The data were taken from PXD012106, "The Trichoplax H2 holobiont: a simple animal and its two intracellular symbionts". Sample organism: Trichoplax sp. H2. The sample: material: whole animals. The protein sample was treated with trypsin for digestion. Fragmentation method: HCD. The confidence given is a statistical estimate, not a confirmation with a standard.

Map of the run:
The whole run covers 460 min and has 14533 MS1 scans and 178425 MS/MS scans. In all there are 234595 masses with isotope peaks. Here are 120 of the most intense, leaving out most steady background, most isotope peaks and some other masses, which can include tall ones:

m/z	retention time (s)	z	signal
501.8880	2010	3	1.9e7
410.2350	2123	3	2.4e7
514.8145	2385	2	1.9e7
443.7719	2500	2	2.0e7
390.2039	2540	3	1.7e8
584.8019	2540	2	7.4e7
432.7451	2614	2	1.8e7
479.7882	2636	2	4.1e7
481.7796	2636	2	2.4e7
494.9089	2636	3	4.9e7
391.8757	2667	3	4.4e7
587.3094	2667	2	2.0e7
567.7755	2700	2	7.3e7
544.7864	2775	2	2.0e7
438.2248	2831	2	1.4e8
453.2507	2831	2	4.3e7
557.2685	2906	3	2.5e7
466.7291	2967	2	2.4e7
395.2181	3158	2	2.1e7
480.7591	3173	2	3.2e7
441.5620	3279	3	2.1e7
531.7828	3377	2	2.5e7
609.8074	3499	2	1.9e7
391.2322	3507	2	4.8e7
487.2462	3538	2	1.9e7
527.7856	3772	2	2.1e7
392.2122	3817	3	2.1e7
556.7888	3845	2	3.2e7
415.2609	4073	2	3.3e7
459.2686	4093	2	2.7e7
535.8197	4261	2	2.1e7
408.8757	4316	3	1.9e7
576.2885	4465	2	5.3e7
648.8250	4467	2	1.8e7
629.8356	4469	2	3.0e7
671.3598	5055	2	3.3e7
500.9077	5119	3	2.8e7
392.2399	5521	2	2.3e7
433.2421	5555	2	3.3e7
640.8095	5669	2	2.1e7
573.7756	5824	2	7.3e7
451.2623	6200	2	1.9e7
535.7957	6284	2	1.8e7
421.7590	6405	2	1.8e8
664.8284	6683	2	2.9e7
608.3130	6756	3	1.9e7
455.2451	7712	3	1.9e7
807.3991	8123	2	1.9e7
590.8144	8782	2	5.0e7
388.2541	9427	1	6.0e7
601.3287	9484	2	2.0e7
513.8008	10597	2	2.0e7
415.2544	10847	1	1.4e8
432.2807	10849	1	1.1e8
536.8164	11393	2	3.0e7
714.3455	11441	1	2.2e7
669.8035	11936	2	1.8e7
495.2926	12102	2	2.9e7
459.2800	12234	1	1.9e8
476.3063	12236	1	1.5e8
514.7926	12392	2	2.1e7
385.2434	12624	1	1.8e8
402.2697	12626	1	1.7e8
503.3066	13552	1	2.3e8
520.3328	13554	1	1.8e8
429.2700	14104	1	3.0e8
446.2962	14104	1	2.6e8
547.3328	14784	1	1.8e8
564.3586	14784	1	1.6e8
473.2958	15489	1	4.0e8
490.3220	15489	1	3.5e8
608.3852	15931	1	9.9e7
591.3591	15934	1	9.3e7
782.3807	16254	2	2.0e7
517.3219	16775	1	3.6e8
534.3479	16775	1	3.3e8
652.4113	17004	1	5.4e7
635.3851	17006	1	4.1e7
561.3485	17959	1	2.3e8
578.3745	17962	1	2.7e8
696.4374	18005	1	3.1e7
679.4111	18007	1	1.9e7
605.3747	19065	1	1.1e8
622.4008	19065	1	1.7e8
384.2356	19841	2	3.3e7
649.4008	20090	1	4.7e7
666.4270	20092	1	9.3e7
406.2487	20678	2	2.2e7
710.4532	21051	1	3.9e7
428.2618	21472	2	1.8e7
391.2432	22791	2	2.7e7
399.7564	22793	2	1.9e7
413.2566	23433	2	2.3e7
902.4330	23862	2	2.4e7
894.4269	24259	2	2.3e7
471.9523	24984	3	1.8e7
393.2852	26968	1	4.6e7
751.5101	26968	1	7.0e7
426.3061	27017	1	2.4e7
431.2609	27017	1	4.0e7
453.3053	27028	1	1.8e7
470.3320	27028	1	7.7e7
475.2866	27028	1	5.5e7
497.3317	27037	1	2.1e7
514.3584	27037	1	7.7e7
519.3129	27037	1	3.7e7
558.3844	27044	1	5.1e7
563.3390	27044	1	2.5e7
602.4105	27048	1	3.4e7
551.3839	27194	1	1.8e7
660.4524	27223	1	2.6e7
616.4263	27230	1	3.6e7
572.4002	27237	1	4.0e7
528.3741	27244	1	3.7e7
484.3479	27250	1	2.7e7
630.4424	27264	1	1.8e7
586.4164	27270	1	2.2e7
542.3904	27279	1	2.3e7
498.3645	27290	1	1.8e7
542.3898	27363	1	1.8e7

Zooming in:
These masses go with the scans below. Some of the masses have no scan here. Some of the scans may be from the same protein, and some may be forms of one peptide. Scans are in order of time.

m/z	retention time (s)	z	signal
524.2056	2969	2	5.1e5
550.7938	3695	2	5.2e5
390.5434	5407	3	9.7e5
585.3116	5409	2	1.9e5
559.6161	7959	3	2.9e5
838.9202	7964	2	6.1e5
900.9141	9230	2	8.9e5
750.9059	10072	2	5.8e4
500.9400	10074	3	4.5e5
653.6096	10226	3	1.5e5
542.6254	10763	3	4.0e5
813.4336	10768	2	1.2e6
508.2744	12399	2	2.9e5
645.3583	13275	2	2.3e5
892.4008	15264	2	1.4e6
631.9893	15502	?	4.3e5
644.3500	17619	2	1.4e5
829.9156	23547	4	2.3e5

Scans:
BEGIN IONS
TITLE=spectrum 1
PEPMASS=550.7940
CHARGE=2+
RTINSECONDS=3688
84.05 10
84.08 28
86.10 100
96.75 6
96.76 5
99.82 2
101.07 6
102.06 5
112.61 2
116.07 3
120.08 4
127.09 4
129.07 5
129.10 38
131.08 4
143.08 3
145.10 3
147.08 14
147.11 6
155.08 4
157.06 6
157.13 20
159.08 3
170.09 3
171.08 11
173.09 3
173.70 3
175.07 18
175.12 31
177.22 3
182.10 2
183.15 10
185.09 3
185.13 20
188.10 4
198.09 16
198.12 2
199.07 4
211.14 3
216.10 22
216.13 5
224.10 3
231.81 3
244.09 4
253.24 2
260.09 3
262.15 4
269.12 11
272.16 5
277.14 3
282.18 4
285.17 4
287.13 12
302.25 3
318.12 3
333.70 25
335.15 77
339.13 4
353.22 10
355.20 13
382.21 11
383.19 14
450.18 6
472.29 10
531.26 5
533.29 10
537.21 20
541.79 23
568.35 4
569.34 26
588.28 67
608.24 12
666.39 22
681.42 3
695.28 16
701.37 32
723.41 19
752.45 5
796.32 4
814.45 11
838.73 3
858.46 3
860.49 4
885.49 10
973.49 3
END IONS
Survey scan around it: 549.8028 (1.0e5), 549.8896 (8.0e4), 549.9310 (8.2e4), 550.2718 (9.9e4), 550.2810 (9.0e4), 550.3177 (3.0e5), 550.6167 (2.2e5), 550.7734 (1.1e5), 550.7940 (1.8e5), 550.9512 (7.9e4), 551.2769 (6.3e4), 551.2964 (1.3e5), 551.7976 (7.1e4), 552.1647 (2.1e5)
Ion assignments:
mz,ion
84.05,Q-17 immonium
86.10,L/I immonium
101.07,a(1)
175.12,y(1)
188.10,a(2)
198.09,b(2)-18
199.07,b(2)-17
216.10,b(2)
269.12,b(3)-18
272.16,internal-SAL
287.13,b(3)
382.21,b(4)-18
383.19,b(4)-17
531.26,y(5)
541.79,prec-18^2
588.28,y(6)
701.37,y(7)
814.45,y(8)
885.49,y(9)
Candidate: QSALLGGGQNR - 99%
Protein: Propionyl-CoA carboxylase beta chain, mitochondrial (TRIADDRAFT_52211, B3RM28, Trichoplax adhaerens)
Further peaks fit a co-eluting peptide: SSSDGPPPISR [z=2] - b(2) 175.07, y(2) 262.15, y(4) 472.29, y(5) 569.34, y(6) 666.39, y(7) 723.41

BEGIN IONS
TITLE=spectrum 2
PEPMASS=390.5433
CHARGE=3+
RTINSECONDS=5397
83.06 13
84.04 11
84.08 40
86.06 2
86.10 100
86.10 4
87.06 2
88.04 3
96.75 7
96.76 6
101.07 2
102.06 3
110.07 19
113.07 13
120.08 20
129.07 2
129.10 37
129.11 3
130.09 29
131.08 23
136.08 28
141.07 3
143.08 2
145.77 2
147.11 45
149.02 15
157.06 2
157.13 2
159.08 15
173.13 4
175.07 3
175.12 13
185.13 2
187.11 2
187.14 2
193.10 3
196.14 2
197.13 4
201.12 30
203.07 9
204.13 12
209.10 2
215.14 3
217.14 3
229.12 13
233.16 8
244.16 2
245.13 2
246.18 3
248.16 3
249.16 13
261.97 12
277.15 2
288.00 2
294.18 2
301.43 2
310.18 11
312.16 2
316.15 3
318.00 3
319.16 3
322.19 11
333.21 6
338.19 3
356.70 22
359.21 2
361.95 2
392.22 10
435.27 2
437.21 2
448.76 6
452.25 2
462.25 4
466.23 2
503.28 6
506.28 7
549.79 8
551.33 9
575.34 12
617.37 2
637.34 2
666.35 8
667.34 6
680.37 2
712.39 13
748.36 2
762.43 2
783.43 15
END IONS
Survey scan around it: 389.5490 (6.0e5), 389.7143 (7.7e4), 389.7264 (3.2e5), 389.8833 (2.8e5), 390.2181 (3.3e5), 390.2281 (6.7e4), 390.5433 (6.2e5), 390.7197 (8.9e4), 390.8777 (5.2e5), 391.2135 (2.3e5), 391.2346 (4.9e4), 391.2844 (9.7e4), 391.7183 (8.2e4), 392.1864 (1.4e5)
Ion assignments:
mz,ion
84.04,E-18 immonium
84.08,K-17 immonium
86.10,L/I immonium
88.04,D immonium
102.06,E immonium
110.07,H immonium
129.10,y(1)-18
130.09,y(1)-17
131.08,a(2)
141.07,b(2)-18
147.11,y(1)
157.13,internal-LA-28
159.08,b(2)
175.07,internal-SD-28
185.13,internal-LA
187.11,internal-SV
201.12,internal-DL-28
203.07,internal-SD
209.10,internal-AH
229.12,internal-DL
246.18,y(2)
316.15,internal-SDL
322.19,internal-LAH
333.21,y(3)
356.70,y(6)^2
392.22,y(7)^2
435.27,internal-LAHL
437.21,internal-DLAH
448.76,y(8)^2
462.25,y(4)
506.28,y(9)^2
549.79,y(10)^2
575.34,y(5)
712.39,y(6)
783.43,y(7)
Candidate: ASDLAHLESVK - 99%
Protein: Propionyl-CoA carboxylase beta chain, mitochondrial (TRIADDRAFT_52211, B3RM28, Trichoplax adhaerens)

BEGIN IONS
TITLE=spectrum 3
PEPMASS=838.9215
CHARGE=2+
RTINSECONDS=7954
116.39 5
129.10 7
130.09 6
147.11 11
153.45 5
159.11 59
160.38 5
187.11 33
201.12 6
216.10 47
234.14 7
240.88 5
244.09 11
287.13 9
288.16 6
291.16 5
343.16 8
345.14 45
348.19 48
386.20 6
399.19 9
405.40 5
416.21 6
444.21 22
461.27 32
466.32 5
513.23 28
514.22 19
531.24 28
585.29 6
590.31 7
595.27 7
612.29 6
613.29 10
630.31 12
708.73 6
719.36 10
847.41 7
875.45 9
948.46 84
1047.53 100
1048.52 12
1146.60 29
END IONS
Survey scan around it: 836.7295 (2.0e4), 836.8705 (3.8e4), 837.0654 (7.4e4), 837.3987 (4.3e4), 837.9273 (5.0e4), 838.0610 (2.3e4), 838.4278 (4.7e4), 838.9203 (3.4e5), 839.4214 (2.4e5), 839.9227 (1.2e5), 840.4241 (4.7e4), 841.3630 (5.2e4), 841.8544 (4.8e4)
Ion assignments:
mz,ion
129.10,y(1)-18
130.09,y(1)-17
147.11,y(1)
159.11,a(2)
187.11,b(2)
201.12,internal-VT
216.10,internal-TN
234.14,y(2)
244.09,internal-NE
288.16,b(3)
291.16,y(3)
343.16,internal-NEV
345.14,internal-TNE
348.19,y(4)
444.21,internal-VTNE
461.27,y(5)
513.23,b(5)-18
514.22,b(5)-17
531.24,b(5)
590.31,y(6)
612.29,b(6)-18
613.29,b(6)-17
630.31,b(6)
719.36,y(7)
847.41,y(8)
948.46,y(9)
1047.53,y(10)
1146.60,y(11)
Candidate: SVTNEVVTQEELGGSK - 99%
Protein: Propionyl-CoA carboxylase beta chain, mitochondrial (TRIADDRAFT_52211, B3RM28, Trichoplax adhaerens)

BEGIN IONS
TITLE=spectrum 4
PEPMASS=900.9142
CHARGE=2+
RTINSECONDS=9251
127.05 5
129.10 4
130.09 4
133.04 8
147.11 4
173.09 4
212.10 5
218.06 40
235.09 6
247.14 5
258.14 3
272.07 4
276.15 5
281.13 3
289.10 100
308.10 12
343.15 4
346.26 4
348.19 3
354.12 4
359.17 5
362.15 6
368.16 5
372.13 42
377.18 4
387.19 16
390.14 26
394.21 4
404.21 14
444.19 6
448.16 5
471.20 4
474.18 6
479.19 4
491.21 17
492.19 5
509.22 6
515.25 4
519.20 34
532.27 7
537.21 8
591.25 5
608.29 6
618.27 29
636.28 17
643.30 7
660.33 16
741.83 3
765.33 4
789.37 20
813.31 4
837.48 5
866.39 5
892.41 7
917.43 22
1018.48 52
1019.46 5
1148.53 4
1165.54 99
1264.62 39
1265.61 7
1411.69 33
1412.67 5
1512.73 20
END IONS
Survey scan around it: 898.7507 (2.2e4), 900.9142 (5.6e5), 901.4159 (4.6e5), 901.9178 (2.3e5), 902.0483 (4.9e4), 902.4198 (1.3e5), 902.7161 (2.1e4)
Ion assignments:
mz,ion
129.10,y(1)-18
130.09,y(1)-17
133.04,a(1)
147.11,y(1)
173.09,internal-AT
218.06,b(2)
247.14,internal-FV
258.14,y(2)-18
276.15,y(2)
289.10,b(3)
348.19,internal-TFV
362.15,a(4)
372.13,b(4)-18
377.18,internal-FTQ
387.19,y(3)-17
390.14,b(4)
394.21,internal-FVF
404.21,y(3)
509.22,a(5)
515.25,y(4)-17
519.20,b(5)-18
532.27,y(4)
537.21,b(5)
608.29,a(6)
618.27,b(6)-18
636.28,b(6)
643.30,y(5)-17
660.33,y(5)
765.33,b(7)-18
789.37,y(6)
866.39,b(8)-18
892.41,prec-17^2
917.43,y(7)
1018.48,y(8)
1148.53,y(9)-17
1165.54,y(9)
1264.62,y(10)
1411.69,y(11)
1512.73,y(12)
Candidate: C[+57.0215]GATFVFTQEQQQEK - 99%
Protein: Ubiquitin-like domain-containing protein (TRIADDRAFT_35406, B3RJY2, Trichoplax adhaerens)

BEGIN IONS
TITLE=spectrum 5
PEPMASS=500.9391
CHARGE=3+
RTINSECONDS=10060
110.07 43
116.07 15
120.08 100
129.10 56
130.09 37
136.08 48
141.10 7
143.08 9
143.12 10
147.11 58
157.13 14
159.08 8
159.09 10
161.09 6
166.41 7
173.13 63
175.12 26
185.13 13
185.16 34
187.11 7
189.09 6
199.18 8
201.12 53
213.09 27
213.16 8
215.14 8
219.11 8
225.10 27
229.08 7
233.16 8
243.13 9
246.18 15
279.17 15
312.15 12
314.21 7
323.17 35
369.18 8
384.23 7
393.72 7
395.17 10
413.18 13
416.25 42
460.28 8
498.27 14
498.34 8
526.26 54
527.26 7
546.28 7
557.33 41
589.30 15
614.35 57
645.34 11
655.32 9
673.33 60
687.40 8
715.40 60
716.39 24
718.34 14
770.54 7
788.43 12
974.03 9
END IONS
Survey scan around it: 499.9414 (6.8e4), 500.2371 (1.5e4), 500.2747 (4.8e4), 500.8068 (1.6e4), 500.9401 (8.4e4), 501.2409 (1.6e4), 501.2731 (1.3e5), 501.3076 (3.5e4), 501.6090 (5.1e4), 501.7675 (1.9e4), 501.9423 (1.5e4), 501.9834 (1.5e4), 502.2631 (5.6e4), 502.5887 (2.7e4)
Ion assignments:
mz,ion
110.07,H immonium
120.08,F immonium
129.10,y(1)-18
130.09,y(1)-17
147.11,y(1)
159.08,internal-TG
161.09,a(2)
173.13,y(3)^2
189.09,b(2)
213.09,internal-PD
215.14,internal-IT
225.10,internal-SH
246.18,y(2)
279.17,y(5)^2
369.18,internal-GPDV
393.72,b(7)^2
395.17,b(4)-18
413.18,b(4)
460.28,y(4)
498.27,a(5)
526.26,b(5)
557.33,y(5)
614.35,y(6)
645.34,a(6)
655.32,b(6)-18
673.33,b(6)
715.40,y(7)
Candidate: STSHLFITGPDVVK - 99%
Protein: Propionyl-CoA carboxylase beta chain, mitochondrial (TRIADDRAFT_52211, B3RM28, Trichoplax adhaerens)

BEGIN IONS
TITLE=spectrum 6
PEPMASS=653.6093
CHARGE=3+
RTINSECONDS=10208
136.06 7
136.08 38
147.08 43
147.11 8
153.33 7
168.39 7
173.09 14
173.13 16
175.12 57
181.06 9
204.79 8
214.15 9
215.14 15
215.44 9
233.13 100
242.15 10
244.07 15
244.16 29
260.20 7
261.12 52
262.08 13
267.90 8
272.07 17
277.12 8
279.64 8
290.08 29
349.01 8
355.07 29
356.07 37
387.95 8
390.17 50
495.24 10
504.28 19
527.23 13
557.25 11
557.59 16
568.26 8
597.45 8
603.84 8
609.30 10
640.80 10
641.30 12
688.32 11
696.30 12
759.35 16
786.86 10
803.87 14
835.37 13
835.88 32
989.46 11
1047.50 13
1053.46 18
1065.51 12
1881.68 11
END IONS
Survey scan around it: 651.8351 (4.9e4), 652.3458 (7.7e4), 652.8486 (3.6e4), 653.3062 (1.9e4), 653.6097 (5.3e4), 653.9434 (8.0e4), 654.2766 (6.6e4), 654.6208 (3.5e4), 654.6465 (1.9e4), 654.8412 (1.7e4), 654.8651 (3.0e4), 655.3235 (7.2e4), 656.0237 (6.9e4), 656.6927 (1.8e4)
Ion assignments:
mz,ion
136.08,Y immonium
175.12,y(1)
262.08,a(2)
272.07,b(2)-18
290.08,b(2)
390.17,internal-PYE
495.24,y(8)-64^2
527.23,y(8)^2
557.25,y(4)-17
640.80,y(11)^2
688.32,y(5)
696.30,y(12)-18^2
759.35,y(6)
786.86,y(13)^2
835.37,y(14)^2
989.46,y(8)-64
1053.46,y(8)
Candidate: EC[+57.0215]PYEAGVFM[+15.9949]ANHFDR - 90%
Protein: Ubiquitin-like domain-containing protein (TRIADDRAFT_35406, B3RJY2, Trichoplax adhaerens)

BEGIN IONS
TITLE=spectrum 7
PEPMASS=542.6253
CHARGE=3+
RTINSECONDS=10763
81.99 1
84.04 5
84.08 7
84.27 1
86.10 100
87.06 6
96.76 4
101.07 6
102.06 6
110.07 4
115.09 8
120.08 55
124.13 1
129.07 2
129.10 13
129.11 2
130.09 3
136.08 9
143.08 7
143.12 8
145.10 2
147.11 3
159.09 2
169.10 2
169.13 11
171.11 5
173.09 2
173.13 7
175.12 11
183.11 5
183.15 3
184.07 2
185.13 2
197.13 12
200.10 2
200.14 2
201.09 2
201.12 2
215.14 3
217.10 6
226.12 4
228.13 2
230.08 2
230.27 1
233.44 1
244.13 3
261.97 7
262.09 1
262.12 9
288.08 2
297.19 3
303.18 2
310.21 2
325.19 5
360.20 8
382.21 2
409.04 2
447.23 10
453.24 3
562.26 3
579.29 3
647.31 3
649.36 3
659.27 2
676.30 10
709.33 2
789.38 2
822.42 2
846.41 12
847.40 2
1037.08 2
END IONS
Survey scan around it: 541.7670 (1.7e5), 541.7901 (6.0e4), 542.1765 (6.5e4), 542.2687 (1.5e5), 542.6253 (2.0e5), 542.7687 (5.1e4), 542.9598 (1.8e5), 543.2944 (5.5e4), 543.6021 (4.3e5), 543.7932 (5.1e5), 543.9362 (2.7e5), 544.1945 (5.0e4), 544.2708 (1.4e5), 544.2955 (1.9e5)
Ion assignments:
mz,ion
86.10,L/I immonium
87.06,N immonium
101.07,internal-GA-28
115.09,a(2)
129.07,internal-GA
143.08,b(2)
143.12,internal-IG-28
145.10,internal-AT-28
169.10,internal-AP
169.13,internal-PV-28
171.11,internal-IG
173.09,internal-AT
173.13,internal-TV-28
175.12,y(1)
183.11,internal-TV-18
197.13,internal-PV
200.14,internal-LN-28
201.12,internal-TV
226.12,b(3)-18
228.13,internal-LN
230.08,internal-ND
244.13,b(3)
303.18,y(3)
310.21,internal-PVI
325.19,b(4)-18
360.20,y(4)
382.21,b(5)-18
447.23,y(5)
453.24,b(6)-18
562.26,y(6)
649.36,b(8)-18
659.27,y(7)-17
676.30,y(7)
789.38,y(8)
846.41,y(9)
Candidate: AATVGAPVIGLNDSGGAR - 99%
Protein: Propionyl-CoA carboxylase beta chain, mitochondrial (TRIADDRAFT_52211, B3RM28, Trichoplax adhaerens)

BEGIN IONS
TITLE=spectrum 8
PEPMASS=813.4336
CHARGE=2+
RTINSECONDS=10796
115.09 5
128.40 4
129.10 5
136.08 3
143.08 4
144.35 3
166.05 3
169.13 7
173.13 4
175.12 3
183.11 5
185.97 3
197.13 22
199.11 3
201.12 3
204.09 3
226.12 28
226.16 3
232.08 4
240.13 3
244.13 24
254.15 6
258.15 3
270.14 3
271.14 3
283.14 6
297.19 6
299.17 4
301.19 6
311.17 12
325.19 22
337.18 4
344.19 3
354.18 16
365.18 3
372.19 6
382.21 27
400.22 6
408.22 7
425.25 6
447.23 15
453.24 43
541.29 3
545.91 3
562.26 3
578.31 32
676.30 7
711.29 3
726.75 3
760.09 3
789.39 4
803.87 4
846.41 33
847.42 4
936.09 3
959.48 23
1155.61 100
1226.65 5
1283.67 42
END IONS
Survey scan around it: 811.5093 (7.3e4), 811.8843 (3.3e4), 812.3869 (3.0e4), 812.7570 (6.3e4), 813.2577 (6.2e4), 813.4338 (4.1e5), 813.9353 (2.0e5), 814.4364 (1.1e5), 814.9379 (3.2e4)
Same neutral mass as scan 7, in a different charge state. The peaks in common include scan 7's b(2), b(3), y(1), y(5), y(6), y(7), y(8) and y(9).
Ion assignments:
mz,ion
115.09,a(2)
143.08,b(2)
169.13,internal-PV-28
173.13,internal-TV-28
175.12,y(1)
183.11,internal-TV-18
197.13,internal-PV
201.12,internal-TV
226.12,b(3)-18
240.13,internal-TVG-18
244.13,b(3)
258.15,internal-TVG
325.19,b(4)-18
382.21,b(5)-18
400.22,b(5)
447.23,y(5)
453.24,b(6)-18
562.26,y(6)
578.31,y(12)^2
676.30,y(7)
789.39,y(8)
846.41,y(9)
959.48,y(10)
1155.61,y(12)
1226.65,y(13)
1283.67,y(14)
Candidate: AATVGAPVIGLNDSGGAR - 99%
Protein: Propionyl-CoA carboxylase beta chain, mitochondrial (TRIADDRAFT_52211, B3RM28, Trichoplax adhaerens)

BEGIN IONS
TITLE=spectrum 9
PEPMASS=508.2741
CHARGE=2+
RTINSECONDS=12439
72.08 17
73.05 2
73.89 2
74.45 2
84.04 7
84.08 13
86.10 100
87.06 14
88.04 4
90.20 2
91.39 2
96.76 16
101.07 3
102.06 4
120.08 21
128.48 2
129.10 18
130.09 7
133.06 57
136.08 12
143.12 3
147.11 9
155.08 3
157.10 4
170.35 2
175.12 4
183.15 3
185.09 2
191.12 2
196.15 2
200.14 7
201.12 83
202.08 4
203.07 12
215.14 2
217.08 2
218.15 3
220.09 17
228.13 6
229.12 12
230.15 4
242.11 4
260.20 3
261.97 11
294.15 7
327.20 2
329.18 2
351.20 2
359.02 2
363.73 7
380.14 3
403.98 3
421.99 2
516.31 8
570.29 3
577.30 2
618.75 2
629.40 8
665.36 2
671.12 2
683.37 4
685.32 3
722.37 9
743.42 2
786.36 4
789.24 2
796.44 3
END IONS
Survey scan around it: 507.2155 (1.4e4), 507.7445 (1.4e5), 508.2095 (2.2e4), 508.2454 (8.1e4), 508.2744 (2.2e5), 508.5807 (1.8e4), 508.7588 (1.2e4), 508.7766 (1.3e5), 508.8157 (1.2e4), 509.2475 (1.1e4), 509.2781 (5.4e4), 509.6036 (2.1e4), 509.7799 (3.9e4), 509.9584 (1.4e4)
Ion assignments: none
Candidate: no peptide assigned

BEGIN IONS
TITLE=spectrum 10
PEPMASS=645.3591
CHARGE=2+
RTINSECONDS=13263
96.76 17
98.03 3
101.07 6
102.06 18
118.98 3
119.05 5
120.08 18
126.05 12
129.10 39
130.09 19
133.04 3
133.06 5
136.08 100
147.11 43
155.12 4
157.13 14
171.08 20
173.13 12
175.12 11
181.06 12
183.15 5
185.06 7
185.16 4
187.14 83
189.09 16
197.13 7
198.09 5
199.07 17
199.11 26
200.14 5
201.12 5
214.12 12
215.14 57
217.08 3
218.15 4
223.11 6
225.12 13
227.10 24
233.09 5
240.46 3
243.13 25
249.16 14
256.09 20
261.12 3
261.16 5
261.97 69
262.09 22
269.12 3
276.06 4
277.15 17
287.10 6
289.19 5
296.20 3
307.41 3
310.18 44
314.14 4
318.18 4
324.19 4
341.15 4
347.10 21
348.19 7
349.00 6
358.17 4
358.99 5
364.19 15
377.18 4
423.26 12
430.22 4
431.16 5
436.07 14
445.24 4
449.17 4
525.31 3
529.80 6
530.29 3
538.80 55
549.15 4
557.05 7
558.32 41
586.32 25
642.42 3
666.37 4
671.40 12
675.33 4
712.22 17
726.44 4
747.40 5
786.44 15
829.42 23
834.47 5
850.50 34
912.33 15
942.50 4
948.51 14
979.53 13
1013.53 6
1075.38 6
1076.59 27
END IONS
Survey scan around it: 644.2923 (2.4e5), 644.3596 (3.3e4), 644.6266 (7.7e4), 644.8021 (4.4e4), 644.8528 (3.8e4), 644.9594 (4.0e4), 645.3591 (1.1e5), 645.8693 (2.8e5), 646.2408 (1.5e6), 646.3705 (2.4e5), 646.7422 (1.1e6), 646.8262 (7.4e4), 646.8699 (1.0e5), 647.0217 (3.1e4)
Ion assignments:
mz,ion
102.06,a(1)
129.10,y(1)-18
130.09,y(1)-17
136.08,Y immonium
147.11,y(1)
215.14,a(2)
225.12,b(2)-18
243.13,b(2)
261.16,y(2)
324.19,b(3)-18
348.19,y(3)
377.18,internal-VNY
558.32,y(5)
671.40,y(6)
834.47,y(7)
948.51,y(8)
Candidate: ELVNYLPLSNK - 99%
Protein: Propionyl-CoA carboxylase beta chain, mitochondrial (TRIADDRAFT_52211, B3RM28, Trichoplax adhaerens)

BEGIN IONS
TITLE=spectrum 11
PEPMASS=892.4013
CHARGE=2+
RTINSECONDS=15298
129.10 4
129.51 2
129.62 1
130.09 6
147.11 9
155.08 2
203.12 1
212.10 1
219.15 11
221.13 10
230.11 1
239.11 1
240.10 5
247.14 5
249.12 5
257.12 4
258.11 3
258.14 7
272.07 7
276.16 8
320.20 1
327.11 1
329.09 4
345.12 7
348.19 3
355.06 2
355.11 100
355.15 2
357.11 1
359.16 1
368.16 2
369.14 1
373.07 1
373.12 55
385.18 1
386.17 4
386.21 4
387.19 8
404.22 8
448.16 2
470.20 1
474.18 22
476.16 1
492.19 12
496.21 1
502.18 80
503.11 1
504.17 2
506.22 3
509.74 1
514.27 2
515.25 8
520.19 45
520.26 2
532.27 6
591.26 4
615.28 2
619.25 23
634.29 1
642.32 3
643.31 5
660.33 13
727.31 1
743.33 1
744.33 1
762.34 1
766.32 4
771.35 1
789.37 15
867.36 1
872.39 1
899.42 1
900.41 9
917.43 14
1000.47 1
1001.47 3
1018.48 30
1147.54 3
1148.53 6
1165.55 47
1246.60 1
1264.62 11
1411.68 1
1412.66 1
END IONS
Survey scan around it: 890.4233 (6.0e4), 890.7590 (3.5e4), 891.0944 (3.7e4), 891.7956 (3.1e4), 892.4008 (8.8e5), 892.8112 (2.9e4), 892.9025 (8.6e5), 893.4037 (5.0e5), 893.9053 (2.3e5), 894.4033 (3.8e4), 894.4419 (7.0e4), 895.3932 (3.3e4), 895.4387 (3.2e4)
Relative to scan 4, this peptide measures about 17.03 Da lighter. Recurring here: scan 4's y(4), y(5), y(6), y(7), y(8), y(9), y(10) and y(11). Moved by the same mass: scan 4's b(3) to 272.07, b(4) to 373.12, b(5) to 520.19, b(6) to 619.25.
Ion assignments:
mz,ion
129.10,y(1)-18
130.09,y(1)-17
147.11,y(1)
212.10,internal-TQ-18
219.15,internal-FV-28
221.13,internal-TF-28
230.11,internal-TQ
240.10,internal-QE-18
247.14,internal-FV
249.12,internal-TF
257.12,internal-QQ
258.11,internal-QE
258.14,y(2)-18
272.07,b(3)
276.16,y(2)
345.12,a(4)
348.19,internal-TFV
355.11,b(4)-18
368.16,internal-QEQ-18
373.12,b(4)
385.18,internal-QQQ
386.17,internal-QEQ
386.21,y(3)-18
387.19,y(3)-17
404.22,y(3)
492.19,a(5)
502.18,b(5)-18
506.22,internal-FTQE
509.74,y(8)^2
515.25,y(4)-17
520.19,b(5)
532.27,y(4)
591.26,a(6)
619.25,b(6)
642.32,y(5)-18
643.31,y(5)-17
660.33,y(5)
766.32,b(7)
771.35,y(6)-18
789.37,y(6)
899.42,y(7)-18
900.41,y(7)-17
917.43,y(7)
1000.47,y(8)-18
1018.48,y(8)
1147.54,y(9)-18
1148.53,y(9)-17
1165.55,y(9)
1246.60,y(10)-18
1264.62,y(10)
1411.68,y(11)
Candidate: C[+39.9949]GATFVFTQEQQQEK - 70% or anything else - 30%
Protein: Ubiquitin-like domain-containing protein (TRIADDRAFT_35406, B3RJY2, Trichoplax adhaerens), if the peptide is right

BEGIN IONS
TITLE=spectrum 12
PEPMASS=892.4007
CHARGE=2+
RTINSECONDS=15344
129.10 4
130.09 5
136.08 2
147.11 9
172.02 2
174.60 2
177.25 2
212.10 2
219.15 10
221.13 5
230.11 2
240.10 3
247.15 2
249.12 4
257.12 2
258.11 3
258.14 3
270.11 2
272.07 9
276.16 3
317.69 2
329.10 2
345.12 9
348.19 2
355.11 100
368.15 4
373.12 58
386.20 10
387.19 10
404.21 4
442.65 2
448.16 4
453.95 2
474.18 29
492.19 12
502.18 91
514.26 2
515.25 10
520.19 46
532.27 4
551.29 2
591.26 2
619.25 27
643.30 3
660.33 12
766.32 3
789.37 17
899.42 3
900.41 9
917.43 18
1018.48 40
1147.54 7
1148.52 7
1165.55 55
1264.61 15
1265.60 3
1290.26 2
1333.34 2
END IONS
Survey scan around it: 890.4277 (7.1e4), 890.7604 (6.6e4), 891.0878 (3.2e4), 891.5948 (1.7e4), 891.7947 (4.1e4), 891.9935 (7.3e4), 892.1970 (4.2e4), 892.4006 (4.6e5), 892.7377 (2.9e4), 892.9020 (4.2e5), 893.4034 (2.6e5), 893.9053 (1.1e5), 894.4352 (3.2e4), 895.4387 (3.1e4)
Compared with scan 4, this peptide measures about 17.03 Da lighter. The peaks in common include that scan's y(3), y(4), y(5), y(6), y(7), y(8), y(9) and y(10). Shifted by that mass: scan 4's b(3) to 272.07, b(4) to 373.12, b(5) to 520.19, b(6) to 619.25.
Ion assignments:
mz,ion
129.10,y(1)-18
130.09,y(1)-17
147.11,y(1)
212.10,internal-TQ-18
219.15,internal-FV-28
221.13,internal-TF-28
230.11,internal-TQ
240.10,internal-QE-18
247.15,internal-FV
249.12,internal-TF
257.12,internal-QQ
258.11,internal-QE
258.14,y(2)-18
272.07,b(3)
276.16,y(2)
345.12,a(4)
348.19,internal-TFV
355.11,b(4)-18
373.12,b(4)
386.20,y(3)-18
387.19,y(3)-17
404.21,y(3)
492.19,a(5)
502.18,b(5)-18
514.26,y(4)-18
515.25,y(4)-17
520.19,b(5)
532.27,y(4)
591.26,a(6)
619.25,b(6)
643.30,y(5)-17
660.33,y(5)
766.32,b(7)
789.37,y(6)
899.42,y(7)-18
900.41,y(7)-17
917.43,y(7)
1018.48,y(8)
1147.54,y(9)-18
1148.52,y(9)-17
1165.55,y(9)
1264.61,y(10)
Candidate: C[+39.9949]GATFVFTQEQQQEK - 70% or anything else - 30%
Protein: Ubiquitin-like domain-containing protein (TRIADDRAFT_35406, B3RJY2, Trichoplax adhaerens), if the peptide is right

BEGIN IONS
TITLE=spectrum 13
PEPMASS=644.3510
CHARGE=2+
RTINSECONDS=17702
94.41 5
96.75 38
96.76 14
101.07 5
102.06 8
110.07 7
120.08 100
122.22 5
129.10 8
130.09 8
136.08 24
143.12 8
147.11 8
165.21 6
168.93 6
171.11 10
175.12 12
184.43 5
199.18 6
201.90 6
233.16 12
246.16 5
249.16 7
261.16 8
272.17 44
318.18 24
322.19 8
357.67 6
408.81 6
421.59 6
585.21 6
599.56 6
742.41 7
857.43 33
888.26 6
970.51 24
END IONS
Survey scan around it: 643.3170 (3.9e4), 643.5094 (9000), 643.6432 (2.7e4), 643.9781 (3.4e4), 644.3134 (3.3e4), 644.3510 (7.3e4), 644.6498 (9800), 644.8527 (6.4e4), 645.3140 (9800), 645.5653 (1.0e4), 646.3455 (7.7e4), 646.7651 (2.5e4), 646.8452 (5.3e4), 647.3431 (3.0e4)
Ion assignments:
mz,ion
102.06,E immonium
120.08,F immonium
143.12,a(2)
171.11,b(2)
175.12,y(1)
233.16,internal-FI-28
261.16,internal-FI
272.17,y(2)
318.18,b(3)
742.41,y(6)
857.43,y(7)
970.51,y(8)
Candidate: LGFIDDIIEPR - 99%
Protein: Propionyl-CoA carboxylase beta chain, mitochondrial (TRIADDRAFT_52211, B3RM28, Trichoplax adhaerens)

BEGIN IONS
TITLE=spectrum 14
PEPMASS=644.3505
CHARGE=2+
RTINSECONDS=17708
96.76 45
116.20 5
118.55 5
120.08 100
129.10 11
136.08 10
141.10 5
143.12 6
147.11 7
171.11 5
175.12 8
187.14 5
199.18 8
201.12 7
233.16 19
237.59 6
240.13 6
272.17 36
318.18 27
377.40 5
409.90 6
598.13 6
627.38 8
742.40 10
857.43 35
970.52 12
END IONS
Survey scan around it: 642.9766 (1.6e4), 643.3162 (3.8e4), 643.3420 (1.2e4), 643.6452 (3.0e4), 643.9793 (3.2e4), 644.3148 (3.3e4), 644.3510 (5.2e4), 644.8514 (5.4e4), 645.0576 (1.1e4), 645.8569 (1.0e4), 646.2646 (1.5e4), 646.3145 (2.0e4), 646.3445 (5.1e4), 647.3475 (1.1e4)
Same precursor as scan 13 and at about the same time. Recurring here: scan 13's b(2), b(3), y(1), y(2), y(6), y(7) and y(8).
Ion assignments:
mz,ion
120.08,F immonium
143.12,a(2)
171.11,b(2)
175.12,y(1)
272.17,y(2)
318.18,b(3)
627.38,y(5)
742.40,y(6)
857.43,y(7)
970.52,y(8)
Candidate: LGFIDDIIEPR - 99%
Protein: Propionyl-CoA carboxylase beta chain, mitochondrial (TRIADDRAFT_52211, B3RM28, Trichoplax adhaerens)

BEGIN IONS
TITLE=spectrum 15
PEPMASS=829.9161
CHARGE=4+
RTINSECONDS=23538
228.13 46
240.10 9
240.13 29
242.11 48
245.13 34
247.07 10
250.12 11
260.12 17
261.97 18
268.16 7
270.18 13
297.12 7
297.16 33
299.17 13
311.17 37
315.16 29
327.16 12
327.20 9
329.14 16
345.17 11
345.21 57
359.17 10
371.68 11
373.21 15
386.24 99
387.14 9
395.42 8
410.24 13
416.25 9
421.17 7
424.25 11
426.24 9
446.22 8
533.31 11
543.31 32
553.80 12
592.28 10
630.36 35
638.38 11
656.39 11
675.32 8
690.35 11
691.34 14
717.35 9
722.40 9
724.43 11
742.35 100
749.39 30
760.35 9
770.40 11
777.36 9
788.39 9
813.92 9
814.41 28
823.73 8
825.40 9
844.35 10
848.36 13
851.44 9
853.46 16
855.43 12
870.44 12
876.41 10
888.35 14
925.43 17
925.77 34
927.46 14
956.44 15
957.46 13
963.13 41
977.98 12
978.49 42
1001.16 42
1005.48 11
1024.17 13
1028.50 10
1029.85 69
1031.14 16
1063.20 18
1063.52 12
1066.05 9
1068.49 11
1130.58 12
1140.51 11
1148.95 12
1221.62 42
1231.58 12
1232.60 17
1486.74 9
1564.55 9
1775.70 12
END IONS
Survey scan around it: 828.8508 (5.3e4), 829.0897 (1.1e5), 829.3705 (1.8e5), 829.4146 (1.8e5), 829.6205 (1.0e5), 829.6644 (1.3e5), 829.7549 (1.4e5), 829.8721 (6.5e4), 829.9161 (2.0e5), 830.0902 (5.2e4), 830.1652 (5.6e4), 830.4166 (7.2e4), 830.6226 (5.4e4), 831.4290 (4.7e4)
Ion assignments:
mz,ion
228.13,b(3)
240.13,internal-PAA
297.16,b(4)-18
315.16,b(4)
329.14,internal-EQA
359.17,internal-NPF
386.24,y(4)
410.24,b(5)-18
533.31,y(5)
553.80,y(10)^2
630.36,y(6)
749.39,y(13)^2
813.92,y(14)^2
814.41,y(8)-17
876.41,y(23)^3
925.43,y(24)^3
925.77,y(24)^3 M+1
963.13,y(25)^3
977.98,y(17)^2
978.49,y(9)
1029.85,y(27)^3
1221.62,y(11)
1232.60,b(12)
Candidate: GAVSIIFRGDSEQAEQEYIDKFSNPFPAAK as its M+2 isotope - 98%
Protein: Propionyl-CoA carboxylase beta chain, mitochondrial (TRIADDRAFT_52211, B3RM28, Trichoplax adhaerens)

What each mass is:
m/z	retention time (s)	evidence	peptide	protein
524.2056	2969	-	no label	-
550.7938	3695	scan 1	QSALLGGGQNR	Propionyl-CoA carboxylase beta chain, mitochondrial (B3RM28)
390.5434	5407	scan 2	ASDLAHLESVK	Propionyl-CoA carboxylase beta chain, mitochondrial (B3RM28)
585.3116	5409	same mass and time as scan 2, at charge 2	ASDLAHLESVK	Propionyl-CoA carboxylase beta chain, mitochondrial (B3RM28)
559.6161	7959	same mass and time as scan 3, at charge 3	SVTNEVVTQEELGGSK	Propionyl-CoA carboxylase beta chain, mitochondrial (B3RM28)
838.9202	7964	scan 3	SVTNEVVTQEELGGSK	Propionyl-CoA carboxylase beta chain, mitochondrial (B3RM28)
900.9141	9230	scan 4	C[+57.0215]GATFVFTQEQQQEK	Ubiquitin-like domain-containing protein (B3RJY2)
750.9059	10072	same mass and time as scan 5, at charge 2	STSHLFITGPDVVK	Propionyl-CoA carboxylase beta chain, mitochondrial (B3RM28)
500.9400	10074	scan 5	STSHLFITGPDVVK	Propionyl-CoA carboxylase beta chain, mitochondrial (B3RM28)
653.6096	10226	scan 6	EC[+57.0215]PYEAGVFM[+15.9949]ANHFDR	Ubiquitin-like domain-containing protein (B3RJY2)
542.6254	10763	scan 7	AATVGAPVIGLNDSGGAR	Propionyl-CoA carboxylase beta chain, mitochondrial (B3RM28)
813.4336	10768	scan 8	AATVGAPVIGLNDSGGAR	Propionyl-CoA carboxylase beta chain, mitochondrial (B3RM28)
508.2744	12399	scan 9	no label	-
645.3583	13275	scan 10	ELVNYLPLSNK	Propionyl-CoA carboxylase beta chain, mitochondrial (B3RM28)
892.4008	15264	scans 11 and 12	C[+39.9949]GATFVFTQEQQQEK (uncertain)	Ubiquitin-like domain-containing protein (B3RJY2), if the peptide is right
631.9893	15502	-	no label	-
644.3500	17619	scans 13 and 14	LGFIDDIIEPR	Propionyl-CoA carboxylase beta chain, mitochondrial (B3RM28)
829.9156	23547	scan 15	GAVSIIFRGDSEQAEQEYIDKFSNPFPAAK as its M+2 isotope	Propionyl-CoA carboxylase beta chain, mitochondrial (B3RM28)

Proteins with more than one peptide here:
- Scans 1, 2, 3, 5, 7, 8, 10, 13, 14 and 15: 8 peptides of Propionyl-CoA carboxylase beta chain, mitochondrial (TRIADDRAFT_52211, B3RM28, Trichoplax adhaerens). These scans cover residues 37-47, 55-65, 154-171, 225-254, 279-289 and 473-513 of its 543 residues.
- Scans 4 and 6: 2 peptides of Ubiquitin-like domain-containing protein (TRIADDRAFT_35406, B3RJY2, Trichoplax adhaerens). These scans cover residues 120-135 and 141-155 of its 165 residues. Scans 11 and 12 may belong here too.